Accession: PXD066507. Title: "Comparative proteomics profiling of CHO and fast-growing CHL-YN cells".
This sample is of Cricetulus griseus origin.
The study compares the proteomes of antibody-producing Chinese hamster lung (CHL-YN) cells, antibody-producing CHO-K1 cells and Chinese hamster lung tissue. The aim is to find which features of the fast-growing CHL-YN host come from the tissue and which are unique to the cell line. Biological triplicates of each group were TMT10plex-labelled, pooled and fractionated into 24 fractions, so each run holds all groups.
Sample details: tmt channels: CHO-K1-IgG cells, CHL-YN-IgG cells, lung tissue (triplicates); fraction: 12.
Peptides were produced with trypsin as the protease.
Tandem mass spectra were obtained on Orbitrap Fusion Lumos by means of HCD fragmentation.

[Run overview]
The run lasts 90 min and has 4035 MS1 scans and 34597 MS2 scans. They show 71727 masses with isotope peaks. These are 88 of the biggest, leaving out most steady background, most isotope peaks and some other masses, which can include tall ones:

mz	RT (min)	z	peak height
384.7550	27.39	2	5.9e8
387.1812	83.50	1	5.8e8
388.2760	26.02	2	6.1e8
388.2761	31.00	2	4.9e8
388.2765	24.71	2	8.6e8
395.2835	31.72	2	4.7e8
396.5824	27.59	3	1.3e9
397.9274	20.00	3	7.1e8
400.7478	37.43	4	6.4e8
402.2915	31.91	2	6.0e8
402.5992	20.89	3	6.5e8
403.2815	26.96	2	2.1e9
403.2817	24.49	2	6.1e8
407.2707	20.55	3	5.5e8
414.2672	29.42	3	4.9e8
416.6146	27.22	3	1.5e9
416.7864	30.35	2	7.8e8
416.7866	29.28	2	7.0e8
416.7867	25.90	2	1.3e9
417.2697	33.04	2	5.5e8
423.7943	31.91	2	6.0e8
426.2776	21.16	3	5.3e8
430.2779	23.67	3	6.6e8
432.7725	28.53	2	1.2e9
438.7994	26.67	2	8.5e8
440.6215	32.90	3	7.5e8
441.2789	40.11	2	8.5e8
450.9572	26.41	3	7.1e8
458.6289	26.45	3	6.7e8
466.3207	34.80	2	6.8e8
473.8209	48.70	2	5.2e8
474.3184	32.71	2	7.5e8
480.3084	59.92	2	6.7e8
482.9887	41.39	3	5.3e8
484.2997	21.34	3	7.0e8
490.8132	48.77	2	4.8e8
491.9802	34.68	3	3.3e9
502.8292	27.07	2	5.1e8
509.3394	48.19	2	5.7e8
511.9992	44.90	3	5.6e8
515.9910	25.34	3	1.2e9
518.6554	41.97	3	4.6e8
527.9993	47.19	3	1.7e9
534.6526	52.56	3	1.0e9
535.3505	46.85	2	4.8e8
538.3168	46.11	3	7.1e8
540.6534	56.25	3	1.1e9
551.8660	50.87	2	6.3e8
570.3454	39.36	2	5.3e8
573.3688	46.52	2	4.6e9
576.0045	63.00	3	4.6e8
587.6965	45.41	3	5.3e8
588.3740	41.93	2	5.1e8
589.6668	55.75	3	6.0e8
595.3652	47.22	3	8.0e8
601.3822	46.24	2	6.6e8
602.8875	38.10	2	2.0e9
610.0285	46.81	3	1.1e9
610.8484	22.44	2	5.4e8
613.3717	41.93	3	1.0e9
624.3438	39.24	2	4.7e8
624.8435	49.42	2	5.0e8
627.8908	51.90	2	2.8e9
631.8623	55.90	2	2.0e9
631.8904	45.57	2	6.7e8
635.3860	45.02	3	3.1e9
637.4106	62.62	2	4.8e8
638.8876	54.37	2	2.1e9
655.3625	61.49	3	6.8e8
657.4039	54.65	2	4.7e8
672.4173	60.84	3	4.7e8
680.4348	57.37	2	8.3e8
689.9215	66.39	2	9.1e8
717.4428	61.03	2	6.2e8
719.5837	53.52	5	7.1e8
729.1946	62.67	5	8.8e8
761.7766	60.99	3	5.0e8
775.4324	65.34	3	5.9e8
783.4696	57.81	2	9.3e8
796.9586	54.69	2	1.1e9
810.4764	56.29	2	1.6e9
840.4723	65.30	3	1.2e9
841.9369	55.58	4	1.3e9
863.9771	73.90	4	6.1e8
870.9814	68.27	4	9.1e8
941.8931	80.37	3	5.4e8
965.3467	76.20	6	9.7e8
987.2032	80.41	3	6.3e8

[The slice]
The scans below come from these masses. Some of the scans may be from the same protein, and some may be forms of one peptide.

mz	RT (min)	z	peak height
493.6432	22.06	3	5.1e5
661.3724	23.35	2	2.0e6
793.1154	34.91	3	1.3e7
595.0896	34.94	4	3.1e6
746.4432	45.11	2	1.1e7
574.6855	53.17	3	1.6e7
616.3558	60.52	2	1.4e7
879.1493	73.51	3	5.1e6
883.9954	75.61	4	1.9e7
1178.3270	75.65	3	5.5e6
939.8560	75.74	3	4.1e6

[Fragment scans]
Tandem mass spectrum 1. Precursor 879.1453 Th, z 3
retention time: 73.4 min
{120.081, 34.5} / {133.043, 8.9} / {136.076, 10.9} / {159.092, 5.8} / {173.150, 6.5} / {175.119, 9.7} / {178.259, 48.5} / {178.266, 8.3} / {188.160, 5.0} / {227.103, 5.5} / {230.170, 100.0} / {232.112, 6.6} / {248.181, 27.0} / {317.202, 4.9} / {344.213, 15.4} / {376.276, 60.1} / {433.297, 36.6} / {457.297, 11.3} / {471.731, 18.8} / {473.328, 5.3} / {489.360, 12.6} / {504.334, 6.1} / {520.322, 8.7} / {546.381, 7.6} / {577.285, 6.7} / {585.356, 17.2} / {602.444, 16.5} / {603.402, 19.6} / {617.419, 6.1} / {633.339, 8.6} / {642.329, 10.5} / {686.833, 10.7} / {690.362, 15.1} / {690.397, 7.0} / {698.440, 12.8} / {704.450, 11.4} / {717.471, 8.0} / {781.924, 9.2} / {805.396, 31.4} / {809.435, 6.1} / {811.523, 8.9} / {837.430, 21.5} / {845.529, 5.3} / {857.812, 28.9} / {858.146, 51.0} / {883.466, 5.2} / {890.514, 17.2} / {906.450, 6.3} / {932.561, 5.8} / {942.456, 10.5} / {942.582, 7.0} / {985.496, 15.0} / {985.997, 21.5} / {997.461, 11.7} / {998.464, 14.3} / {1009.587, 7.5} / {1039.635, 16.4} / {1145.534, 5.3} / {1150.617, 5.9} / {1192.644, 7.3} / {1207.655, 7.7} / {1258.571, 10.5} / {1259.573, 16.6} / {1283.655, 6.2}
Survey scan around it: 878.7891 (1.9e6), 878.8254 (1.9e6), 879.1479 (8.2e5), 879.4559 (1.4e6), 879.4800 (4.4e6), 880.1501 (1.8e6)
Peptide candidates:
1. (+229.16)-NLQLLM(+15.99)DRVDEMSQDIIK(+229.16) (0.95)
Source protein: Eukaryotic translation initiation factor 3 subunit H (Eif3h, A0A9J7GKU3)
Assigned peaks: y1 376.276; y2 489.360; y3 602.444; y4 717.471; y5 845.529; y6 932.561; y8 1192.644; y11++ 781.924; b1 344.213; b2 457.297; b3 585.356; b4 698.440; b5 811.523; b7-CH4SO 1009.587; prec-CH4SO+++ 857.812; whole tag 230.170; prec-CH4SO+++ iso1 858.146
Looks chimeric with: (+229.16)-TMDIDHILDWQPPEVIQK(+229.16) (3+), giving y2 504.334; b3 577.285; y3 617.419; b5 805.396; b6 942.456; y6 942.582; y7 1039.635; b9 1283.655

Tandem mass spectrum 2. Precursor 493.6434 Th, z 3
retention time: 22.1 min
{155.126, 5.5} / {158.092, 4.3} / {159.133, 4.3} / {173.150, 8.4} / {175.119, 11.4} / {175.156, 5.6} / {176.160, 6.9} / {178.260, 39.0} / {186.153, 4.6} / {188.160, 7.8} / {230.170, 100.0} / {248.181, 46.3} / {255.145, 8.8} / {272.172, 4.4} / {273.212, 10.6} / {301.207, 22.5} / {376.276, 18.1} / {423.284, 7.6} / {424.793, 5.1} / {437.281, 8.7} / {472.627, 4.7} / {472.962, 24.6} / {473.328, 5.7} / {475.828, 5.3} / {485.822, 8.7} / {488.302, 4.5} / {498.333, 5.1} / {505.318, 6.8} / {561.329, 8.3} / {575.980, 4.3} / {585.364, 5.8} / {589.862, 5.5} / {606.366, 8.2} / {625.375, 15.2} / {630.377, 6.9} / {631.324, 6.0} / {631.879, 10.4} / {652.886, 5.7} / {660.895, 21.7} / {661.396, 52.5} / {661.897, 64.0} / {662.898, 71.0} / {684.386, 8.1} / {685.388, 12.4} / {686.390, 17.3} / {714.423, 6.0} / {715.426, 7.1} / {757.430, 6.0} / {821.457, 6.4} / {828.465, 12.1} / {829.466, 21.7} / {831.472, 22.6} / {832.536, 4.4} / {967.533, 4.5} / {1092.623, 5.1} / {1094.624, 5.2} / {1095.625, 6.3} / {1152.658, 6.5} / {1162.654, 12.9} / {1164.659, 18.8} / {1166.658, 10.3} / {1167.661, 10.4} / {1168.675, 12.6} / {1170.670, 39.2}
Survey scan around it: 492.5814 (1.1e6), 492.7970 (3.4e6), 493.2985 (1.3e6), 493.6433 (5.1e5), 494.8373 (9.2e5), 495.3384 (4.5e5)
Peptide candidates:
1. (+229.16)-AK(+229.16)SQTEK(+229.16) (0.90)
Source protein: Protein FAM98A isoform X2 (Fam98a, A0A9J7GFW7)
Assigned peaks: y1 376.276; y2 505.318; y3 606.366; y5 821.457; y6++ 589.862; b1 301.207; b4++ 437.281; a1 273.212; whole tag 230.170

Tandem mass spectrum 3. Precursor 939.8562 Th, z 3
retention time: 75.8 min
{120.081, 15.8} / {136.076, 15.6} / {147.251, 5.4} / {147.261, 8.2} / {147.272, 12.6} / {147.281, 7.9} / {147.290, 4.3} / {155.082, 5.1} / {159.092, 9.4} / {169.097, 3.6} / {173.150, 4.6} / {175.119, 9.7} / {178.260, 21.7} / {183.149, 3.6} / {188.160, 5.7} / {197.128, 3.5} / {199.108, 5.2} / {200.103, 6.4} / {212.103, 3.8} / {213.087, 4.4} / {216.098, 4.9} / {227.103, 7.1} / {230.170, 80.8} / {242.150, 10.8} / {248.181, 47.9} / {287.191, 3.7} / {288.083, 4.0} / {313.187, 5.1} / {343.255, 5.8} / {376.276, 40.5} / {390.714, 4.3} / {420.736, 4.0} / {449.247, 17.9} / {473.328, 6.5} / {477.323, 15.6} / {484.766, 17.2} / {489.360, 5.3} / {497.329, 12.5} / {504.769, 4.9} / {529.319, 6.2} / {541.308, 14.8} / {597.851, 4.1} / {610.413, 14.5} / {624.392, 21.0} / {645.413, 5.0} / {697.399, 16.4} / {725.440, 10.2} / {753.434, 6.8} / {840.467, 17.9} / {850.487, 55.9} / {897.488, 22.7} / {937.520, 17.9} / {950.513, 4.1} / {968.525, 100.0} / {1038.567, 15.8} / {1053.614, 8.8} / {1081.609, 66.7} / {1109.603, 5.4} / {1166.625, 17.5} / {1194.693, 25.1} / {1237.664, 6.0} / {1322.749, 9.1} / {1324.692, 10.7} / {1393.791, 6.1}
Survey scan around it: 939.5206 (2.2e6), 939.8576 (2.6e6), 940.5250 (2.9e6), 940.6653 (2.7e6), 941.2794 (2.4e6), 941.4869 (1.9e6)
Peptide candidates:
1. (+229.16)-GPLLDDGALLQAVSAGATSPEFTK(+229.16) isolated at M+1 (0.99)
Source protein: Protein FAM98A isoform X2 (Fam98a, A0A9J7GFW7)
Assigned peaks: y1 376.276; y2 477.323; y3 624.392; y4 753.434; y5 850.487; y6 937.520; y7 1038.567; y8 1109.603; y9 1166.625; y10 1237.664; y11 1324.692; b1 287.191; b3 497.329; b4 610.413; b5 725.440; b6 840.467; b7 897.488; b8 968.525; b9 1081.609; b10 1194.693; b11 1322.749; b12 1393.791; b8-H2O 950.513; a9 1053.614; internal PE-CO 199.108; internal QA 200.103; internal SAG 216.098; internal PE 227.103; internal LQ 242.150; internal DDG 288.083; internal LQA 313.187; immonium F 120.081; whole tag 230.170

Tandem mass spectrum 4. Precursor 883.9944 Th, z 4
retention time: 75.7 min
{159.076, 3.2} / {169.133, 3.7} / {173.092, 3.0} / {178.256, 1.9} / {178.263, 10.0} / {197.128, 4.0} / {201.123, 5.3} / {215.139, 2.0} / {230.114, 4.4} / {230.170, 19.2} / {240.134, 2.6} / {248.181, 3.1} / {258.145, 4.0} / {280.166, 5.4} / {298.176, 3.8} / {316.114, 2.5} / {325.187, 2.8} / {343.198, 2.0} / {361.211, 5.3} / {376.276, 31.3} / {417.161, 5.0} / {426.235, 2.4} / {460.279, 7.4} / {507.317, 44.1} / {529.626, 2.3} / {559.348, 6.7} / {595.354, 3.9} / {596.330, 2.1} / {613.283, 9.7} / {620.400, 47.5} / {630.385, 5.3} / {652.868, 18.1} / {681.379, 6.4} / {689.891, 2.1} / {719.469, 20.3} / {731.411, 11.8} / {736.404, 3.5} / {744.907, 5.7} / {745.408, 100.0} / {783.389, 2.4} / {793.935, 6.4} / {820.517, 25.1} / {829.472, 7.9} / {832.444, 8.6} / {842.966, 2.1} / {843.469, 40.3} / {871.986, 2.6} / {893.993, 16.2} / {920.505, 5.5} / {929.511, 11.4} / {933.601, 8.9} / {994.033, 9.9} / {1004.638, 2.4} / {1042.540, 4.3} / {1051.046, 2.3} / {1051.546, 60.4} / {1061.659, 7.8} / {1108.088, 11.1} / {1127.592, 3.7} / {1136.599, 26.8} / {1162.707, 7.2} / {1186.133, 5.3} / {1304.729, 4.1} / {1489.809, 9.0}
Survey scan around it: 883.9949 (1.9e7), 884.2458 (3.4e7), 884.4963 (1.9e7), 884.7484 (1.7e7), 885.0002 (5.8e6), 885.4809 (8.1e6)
Peptide candidates:
1. (+229.16)-MVVASDK(+229.16)DGQPVTAEDLGVTGALTVLMK(+229.16) (0.99)
Source protein: Monofunctional C1-tetrahydrofolate synthase, mitochondrial (Mthfd1l, G3GU10)
Assigned peaks: y1 376.276; y2 507.317; y3 620.400; y4 719.469; y5 820.517; y6 933.601; y7 1004.638; y8 1061.659; y9 1162.707; b1 361.211; b2 460.279; b3 559.348; b4 630.385; b6 832.444; b7++ 595.354; b8 1304.729; b8++ 652.868; b9++ 681.379; b10 1489.809; b10++ 745.408; b11++ 793.935; b12++ 843.469; b13++ 893.993; b14++ 929.511; b15++ 994.033; b16++ 1051.546; b17++ 1108.088; b18++ 1136.599; b19++ 1186.133; y14-H2O++ 829.472; b10-H2O++ 736.404; b14-H2O++ 920.505; b16-H2O++ 1042.540; b18-H2O++ 1127.592; internal AS 159.076; internal PV-CO 169.133; internal TA 173.092; internal PV 197.128; internal VT 201.123; internal LT 215.139; internal TGA 230.114; internal VAS-H2O 240.134; internal VAS 258.145; internal PVT-H2O 280.166; internal PVT 298.176; internal AED 316.114; internal QPV 325.187; internal TGAL 343.198; internal TAED 417.161; internal QPVT 426.235; internal PVTAED 613.283; whole tag 230.170

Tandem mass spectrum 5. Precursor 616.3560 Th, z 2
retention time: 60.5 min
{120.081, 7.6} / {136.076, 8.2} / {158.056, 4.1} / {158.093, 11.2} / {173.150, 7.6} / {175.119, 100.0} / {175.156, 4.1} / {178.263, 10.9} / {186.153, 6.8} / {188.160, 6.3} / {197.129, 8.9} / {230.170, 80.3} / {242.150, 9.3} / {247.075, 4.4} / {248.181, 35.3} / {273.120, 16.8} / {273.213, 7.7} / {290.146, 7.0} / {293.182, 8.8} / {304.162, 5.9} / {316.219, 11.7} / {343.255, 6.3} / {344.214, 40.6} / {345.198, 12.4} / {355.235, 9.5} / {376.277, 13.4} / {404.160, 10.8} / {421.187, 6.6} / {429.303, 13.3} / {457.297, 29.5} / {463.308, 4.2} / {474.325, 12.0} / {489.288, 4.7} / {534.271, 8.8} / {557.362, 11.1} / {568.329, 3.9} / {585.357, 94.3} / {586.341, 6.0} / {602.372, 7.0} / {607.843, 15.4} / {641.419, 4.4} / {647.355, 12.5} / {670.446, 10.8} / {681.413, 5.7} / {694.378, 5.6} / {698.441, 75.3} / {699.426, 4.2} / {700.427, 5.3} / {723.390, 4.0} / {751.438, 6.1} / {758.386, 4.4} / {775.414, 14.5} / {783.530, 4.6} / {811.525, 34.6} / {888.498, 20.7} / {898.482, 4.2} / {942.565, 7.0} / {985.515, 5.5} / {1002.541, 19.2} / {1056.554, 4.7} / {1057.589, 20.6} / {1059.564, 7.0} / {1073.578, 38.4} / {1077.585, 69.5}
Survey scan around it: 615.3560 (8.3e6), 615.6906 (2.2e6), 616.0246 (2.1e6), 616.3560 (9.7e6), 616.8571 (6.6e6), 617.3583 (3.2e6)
Compared with scan 1, this peptide measures about 1403.72 Da lighter. Shared peaks include that scan's b1, b2, b3, b4 and b5.
Peptide candidates:
1. (+229.16)-NLQLLMDR (0.99)
Source protein: Eukaryotic translation initiation factor 3 subunit H (Eif3h, A0A9J7GKU3)
Assigned peaks: y1 175.119; y2 290.146; y3 421.187; y4 534.271; y5 647.355; y6 775.414; y7 888.498; b1 344.214; b2 457.297; b3 585.357; b4 698.441; b5 811.525; b6 942.565; b7 1057.589; y1-NH3 158.093; y2-NH3 273.120; y3-NH3 404.160; y6-NH3 758.386; b3-NH3 568.329; b4-NH3 681.413; a1 316.219; a2 429.303; a3 557.362; a4 670.446; a5 783.530; prec-NH3++ 607.843; internal LQ 242.150; internal MD 247.075; internal LQL 355.235; whole tag 230.170

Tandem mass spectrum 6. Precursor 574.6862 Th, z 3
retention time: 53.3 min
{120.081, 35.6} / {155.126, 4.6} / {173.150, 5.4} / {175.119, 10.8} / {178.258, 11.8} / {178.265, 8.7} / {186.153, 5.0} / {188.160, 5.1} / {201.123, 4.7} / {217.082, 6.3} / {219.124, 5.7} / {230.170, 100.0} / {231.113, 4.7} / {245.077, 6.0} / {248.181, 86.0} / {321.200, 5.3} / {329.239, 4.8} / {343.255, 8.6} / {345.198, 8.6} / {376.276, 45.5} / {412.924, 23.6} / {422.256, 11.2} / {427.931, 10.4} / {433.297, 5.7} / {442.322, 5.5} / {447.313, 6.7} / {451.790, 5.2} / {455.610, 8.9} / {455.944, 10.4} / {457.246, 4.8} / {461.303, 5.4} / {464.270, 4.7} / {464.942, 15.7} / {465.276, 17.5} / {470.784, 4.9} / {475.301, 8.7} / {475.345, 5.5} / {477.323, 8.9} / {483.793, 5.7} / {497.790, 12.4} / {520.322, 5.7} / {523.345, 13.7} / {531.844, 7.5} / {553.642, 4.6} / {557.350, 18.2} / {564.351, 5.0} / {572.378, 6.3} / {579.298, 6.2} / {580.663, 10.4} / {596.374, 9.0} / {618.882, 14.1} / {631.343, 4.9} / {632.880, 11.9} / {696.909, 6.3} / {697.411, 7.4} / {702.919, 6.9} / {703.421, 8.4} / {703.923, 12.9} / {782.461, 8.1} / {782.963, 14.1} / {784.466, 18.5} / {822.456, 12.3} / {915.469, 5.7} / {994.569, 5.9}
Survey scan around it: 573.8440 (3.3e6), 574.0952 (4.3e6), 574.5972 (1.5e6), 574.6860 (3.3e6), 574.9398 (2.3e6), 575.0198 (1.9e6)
Peptide candidates: no confident match

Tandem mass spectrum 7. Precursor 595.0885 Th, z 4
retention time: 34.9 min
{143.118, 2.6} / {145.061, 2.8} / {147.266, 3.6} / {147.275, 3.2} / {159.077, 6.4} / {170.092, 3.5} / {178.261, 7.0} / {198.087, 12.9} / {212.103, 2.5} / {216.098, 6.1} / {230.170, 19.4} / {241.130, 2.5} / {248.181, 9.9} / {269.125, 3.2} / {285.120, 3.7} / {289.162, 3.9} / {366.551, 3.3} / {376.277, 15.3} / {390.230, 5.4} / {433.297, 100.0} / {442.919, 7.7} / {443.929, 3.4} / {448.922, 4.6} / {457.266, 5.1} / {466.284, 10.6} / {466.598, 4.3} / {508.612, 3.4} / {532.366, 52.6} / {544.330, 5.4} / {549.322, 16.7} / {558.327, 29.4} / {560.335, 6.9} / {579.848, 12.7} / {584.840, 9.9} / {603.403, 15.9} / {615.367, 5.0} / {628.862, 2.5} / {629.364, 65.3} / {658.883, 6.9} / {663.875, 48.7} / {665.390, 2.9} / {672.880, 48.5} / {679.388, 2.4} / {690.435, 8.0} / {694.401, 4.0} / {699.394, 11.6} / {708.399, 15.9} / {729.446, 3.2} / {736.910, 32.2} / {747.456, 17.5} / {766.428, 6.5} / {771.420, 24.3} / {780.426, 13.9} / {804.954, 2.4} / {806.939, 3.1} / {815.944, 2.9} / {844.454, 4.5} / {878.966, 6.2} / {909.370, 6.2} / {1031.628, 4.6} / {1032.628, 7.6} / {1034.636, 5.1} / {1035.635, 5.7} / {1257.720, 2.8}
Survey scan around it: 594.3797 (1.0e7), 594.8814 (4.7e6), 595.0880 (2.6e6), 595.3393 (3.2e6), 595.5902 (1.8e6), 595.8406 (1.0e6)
Peptide candidates:
1. (+229.16)-K(+229.16)EGTGPSAASAGSAGSAVGK(+229.16) (0.99)
Source protein: Eukaryotic translation initiation factor 3 subunit H (Eif3h, A0A9J7GKU3)
Assigned peaks: y1 376.277; y2 433.297; y3 532.366; y4 603.403; y5 690.435; y6 747.456; b5++ 466.284; b7++ 558.327; b9 1257.720; b9++ 629.364; b10++ 672.880; b11++ 708.399; b12++ 736.910; b13++ 780.426; b14++ 815.944; b15++ 844.454; y6-H2O 729.446; b7-H2O++ 549.322; b8-H2O++ 584.840; b10-H2O++ 663.875; b11-H2O++ 699.394; b13-H2O++ 771.420; b14-H2O++ 806.939; b16-H2O++ 878.966; internal GS 145.061; internal GT 159.077; internal GTG-H2O 198.087; internal GTG 216.098; whole tag 230.170

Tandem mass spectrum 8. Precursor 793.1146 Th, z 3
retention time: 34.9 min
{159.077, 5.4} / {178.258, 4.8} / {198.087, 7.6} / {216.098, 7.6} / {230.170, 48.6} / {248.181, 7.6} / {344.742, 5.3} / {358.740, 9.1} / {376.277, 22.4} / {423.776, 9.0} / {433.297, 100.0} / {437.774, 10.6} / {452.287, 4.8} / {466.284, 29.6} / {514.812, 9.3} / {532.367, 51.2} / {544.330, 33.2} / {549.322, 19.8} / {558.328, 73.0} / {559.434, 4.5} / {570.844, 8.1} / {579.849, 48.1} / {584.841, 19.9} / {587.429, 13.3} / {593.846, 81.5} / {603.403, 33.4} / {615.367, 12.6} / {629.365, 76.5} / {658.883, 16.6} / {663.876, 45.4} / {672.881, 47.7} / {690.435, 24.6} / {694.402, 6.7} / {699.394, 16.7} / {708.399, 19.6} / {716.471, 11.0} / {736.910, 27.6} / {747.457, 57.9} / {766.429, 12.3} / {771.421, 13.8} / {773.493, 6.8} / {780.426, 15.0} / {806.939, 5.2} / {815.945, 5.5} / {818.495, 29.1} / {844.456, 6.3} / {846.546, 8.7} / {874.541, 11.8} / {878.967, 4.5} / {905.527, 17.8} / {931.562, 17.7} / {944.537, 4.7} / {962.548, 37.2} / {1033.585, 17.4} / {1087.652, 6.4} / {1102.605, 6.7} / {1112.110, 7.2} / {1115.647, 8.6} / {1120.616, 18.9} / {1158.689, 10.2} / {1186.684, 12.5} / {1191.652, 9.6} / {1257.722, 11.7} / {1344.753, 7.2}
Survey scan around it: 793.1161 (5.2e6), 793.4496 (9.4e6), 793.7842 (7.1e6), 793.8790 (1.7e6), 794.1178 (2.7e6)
The same neutral mass as scan 7, in a different charge state and at about the same time. The peaks in common include scan 7's b14++, b15++, y1, y2, y3, y4, y5 and y6.
Peptide candidates:
1. (+229.16)-K(+229.16)EGTGPSAASAGSAGSAVGK(+229.16) (0.99)
Source protein: Eukaryotic translation initiation factor 3 subunit H (Eif3h, A0A9J7GKU3)
Assigned peaks: y1 376.277; y2 433.297; y3 532.367; y4 603.403; y5 690.435; y6 747.457; y7 818.495; y8 905.527; y9 962.548; y10 1033.585; y11 1120.616; y12 1191.652; b1 587.429; b2 716.471; b2++ 358.740; b3 773.493; b4 874.541; b4++ 437.774; b5 931.562; b5++ 466.284; b6++ 514.812; b7 1115.647; b7++ 558.328; b8 1186.684; b8++ 593.846; b9 1257.722; b9++ 629.365; b10 1344.753; b10++ 672.881; b11++ 708.399; b12++ 736.910; b13++ 780.426; b14++ 815.945; b15++ 844.456; y9-H2O 944.537; y11-H2O 1102.605; b7-H2O++ 549.322; b8-H2O++ 584.841; b10-H2O++ 663.876; b11-H2O++ 699.394; b13-H2O++ 771.421; b14-H2O++ 806.939; b16-H2O++ 878.967; a1 559.434; a4 846.546; a7 1087.652; a8 1158.689; internal GT 159.077; internal GTG-H2O 198.087; internal GTG 216.098; whole tag 230.170

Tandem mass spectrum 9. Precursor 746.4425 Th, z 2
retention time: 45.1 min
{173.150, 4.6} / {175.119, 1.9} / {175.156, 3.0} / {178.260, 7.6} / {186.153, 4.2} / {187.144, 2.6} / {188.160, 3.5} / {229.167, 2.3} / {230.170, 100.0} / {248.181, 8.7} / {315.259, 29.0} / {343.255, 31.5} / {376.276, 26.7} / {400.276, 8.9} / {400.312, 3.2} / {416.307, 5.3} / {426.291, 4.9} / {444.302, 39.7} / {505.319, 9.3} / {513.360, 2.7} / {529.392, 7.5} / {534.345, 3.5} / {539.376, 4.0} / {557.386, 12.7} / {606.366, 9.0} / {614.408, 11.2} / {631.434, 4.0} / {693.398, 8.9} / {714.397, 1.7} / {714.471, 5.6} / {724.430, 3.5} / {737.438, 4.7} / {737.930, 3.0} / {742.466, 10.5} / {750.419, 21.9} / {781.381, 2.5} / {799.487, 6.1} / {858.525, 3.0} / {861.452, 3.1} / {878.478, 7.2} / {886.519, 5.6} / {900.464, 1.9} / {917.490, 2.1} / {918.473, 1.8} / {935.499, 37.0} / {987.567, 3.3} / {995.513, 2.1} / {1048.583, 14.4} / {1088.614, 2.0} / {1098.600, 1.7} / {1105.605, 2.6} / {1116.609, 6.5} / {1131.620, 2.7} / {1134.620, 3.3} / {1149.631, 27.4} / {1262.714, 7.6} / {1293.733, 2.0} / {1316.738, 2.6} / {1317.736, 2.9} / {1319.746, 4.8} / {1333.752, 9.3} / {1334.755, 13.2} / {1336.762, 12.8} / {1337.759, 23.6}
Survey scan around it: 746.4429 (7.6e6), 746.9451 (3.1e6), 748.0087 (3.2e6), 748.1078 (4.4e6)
Peptide candidates:
1. (+229.16)-ITIGQGSTEK(+229.16) (0.99)
Source protein: Monofunctional C1-tetrahydrofolate synthase, mitochondrial (Mthfd1l, G3GU10)
Assigned peaks: y1 376.276; y2 505.319; y3 606.366; y4 693.398; y5 750.419; y6 878.478; y7 935.499; y8 1048.583; y9 1149.631; b1 343.255; b2 444.302; b3 557.386; b4 614.408; b5 742.466; b6 799.487; b7 886.519; b8 987.567; b9 1116.609; y6-NH3 861.452; y7-H2O 917.490; y7-NH3 918.473; y9-H2O 1131.620; b2-H2O 426.291; b3-H2O 539.376; b9-H2O 1098.600; a1 315.259; a2 416.307; a3 529.392; a5 714.471; a7 858.525; a9 1088.614; prec-H2O++ 737.438; prec-NH3++ 737.930; whole tag 230.170

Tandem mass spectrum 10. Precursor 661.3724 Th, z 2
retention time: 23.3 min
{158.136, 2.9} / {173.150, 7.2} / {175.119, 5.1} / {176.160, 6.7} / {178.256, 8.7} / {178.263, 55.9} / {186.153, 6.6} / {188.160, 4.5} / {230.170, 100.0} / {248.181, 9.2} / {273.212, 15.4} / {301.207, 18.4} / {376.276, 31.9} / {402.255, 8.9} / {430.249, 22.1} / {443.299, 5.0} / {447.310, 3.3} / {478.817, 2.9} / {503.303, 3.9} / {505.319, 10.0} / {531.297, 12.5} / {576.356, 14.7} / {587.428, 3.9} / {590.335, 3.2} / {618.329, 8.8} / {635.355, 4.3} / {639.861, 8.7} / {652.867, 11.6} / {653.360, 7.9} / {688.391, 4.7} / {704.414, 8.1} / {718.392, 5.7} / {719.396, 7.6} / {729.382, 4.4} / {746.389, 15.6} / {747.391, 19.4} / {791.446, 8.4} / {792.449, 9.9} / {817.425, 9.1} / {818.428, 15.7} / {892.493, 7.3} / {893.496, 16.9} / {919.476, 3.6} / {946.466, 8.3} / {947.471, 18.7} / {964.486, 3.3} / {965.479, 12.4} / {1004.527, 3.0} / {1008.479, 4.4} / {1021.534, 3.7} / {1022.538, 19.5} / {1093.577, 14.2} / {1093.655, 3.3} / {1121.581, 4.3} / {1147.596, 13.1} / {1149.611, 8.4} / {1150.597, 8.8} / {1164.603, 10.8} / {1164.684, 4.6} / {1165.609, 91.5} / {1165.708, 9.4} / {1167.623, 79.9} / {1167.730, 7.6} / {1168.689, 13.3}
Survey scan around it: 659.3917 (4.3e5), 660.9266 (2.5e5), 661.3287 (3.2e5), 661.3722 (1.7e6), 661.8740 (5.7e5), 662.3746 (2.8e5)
Peptide candidates:
1. (+229.16)-AETSQAEK(+229.16) (0.99)
Source protein: Spondin-1 (Spon1, A0A8C2MVB0)
Assigned peaks: y1 376.276; y2 505.319; y3 576.356; y4 704.414; y5 791.446; y6 892.493; y7 1021.534; b1 301.207; b2 430.249; b3 531.297; b4 618.329; b5 746.389; b6 817.425; b7 946.466; a1 273.212; a2 402.255; a3 503.303; a4 590.335; a5 718.392; whole tag 230.170

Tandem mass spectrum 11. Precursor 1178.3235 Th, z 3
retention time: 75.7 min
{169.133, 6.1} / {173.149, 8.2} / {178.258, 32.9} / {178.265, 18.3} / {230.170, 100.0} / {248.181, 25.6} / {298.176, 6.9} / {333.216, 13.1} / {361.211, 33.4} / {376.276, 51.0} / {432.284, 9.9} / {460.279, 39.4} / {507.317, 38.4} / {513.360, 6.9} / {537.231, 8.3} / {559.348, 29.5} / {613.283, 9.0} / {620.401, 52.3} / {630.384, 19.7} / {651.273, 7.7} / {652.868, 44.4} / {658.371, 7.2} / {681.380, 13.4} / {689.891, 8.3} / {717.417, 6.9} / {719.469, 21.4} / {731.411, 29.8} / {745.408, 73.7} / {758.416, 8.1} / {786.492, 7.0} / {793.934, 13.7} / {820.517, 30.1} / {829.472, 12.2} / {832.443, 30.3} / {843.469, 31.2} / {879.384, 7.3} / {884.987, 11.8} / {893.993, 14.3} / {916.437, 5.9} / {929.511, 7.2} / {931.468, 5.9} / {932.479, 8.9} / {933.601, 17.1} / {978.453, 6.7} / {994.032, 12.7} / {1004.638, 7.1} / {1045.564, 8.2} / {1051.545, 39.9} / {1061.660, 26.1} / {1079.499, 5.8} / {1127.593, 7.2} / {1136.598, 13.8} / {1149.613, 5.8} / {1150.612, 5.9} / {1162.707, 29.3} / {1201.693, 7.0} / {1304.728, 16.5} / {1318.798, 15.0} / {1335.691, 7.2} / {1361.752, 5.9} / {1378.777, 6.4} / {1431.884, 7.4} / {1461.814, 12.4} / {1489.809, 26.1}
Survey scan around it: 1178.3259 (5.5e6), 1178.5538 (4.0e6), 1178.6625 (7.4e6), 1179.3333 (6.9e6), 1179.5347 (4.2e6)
Same neutral mass as scan 4, in a different charge state and at about the same time. Recurring here: scan 4's y2, y3, y4, y5, y6, y7, y8 and y9.
Peptide candidates:
1. (+229.16)-MVVASDK(+229.16)DGQPVTAEDLGVTGALTVLMK(+229.16) (0.99)
Source protein: Monofunctional C1-tetrahydrofolate synthase, mitochondrial (Mthfd1l, G3GU10)
Assigned peaks: y1 376.276; y2 507.317; y3 620.401; y4 719.469; y5 820.517; y6 933.601; y7 1004.638; y8 1061.660; y9 1162.707; y11 1318.798; y12 1431.884; b1 361.211; b2 460.279; b3 559.348; b4 630.384; b5 717.417; b6 832.443; b8 1304.728; b8++ 652.868; b9 1361.752; b9++ 681.380; b10 1489.809; b10++ 745.408; b11++ 793.934; b12++ 843.469; b13++ 893.993; b14++ 929.511; b15++ 994.032; b16++ 1051.545; b18++ 1136.598; y14-H2O++ 829.472; b13-H2O++ 884.987; b18-H2O++ 1127.593; a1 333.216; a2 432.284; a10 1461.814; internal PVT 298.176; internal PVTAED 613.283; internal K(+229.16)DGQ 658.371; whole tag 230.170

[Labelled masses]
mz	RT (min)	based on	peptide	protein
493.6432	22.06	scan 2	(+229.16)-AK(+229.16)SQTEK(+229.16)	Fam98a
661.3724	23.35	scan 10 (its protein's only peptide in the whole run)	(+229.16)-AETSQAEK(+229.16)	Spon1 (rests on one peptide)
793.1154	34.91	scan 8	(+229.16)-K(+229.16)EGTGPSAASAGSAGSAVGK(+229.16)	Eif3h
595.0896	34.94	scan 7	(+229.16)-K(+229.16)EGTGPSAASAGSAGSAVGK(+229.16)	Eif3h
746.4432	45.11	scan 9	(+229.16)-ITIGQGSTEK(+229.16)	Mthfd1l
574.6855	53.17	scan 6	unassigned	-
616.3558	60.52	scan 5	(+229.16)-NLQLLMDR	Eif3h
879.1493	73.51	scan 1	(+229.16)-NLQLLM(+15.99)DRVDEMSQDIIK(+229.16)	Eif3h
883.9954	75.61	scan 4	(+229.16)-MVVASDK(+229.16)DGQPVTAEDLGVTGALTVLMK(+229.16)	Mthfd1l
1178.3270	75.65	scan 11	(+229.16)-MVVASDK(+229.16)DGQPVTAEDLGVTGALTVLMK(+229.16)	Mthfd1l
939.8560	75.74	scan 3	(+229.16)-GPLLDDGALLQAVSAGATSPEFTK(+229.16) isolated at M+1	Fam98a

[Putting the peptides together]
- Scans 1, 5, 7 and 8: 3 peptides of Eukaryotic translation initiation factor 3 subunit H (Eif3h, A0A9J7GKU3). These scans cover residues 5-24 and 242-259 of its 352 residues.
- Scans 2 and 3: 2 peptides of Protein FAM98A isoform X2 (Fam98a, A0A9J7GFW7). These scans cover residues 44-67 and 262-268 of its 545 residues.
- Scans 4, 9 and 11: 2 peptides of Monofunctional C1-tetrahydrofolate synthase, mitochondrial (Mthfd1l, G3GU10). These scans cover residues 584-593 and 629-656 of its 975 residues.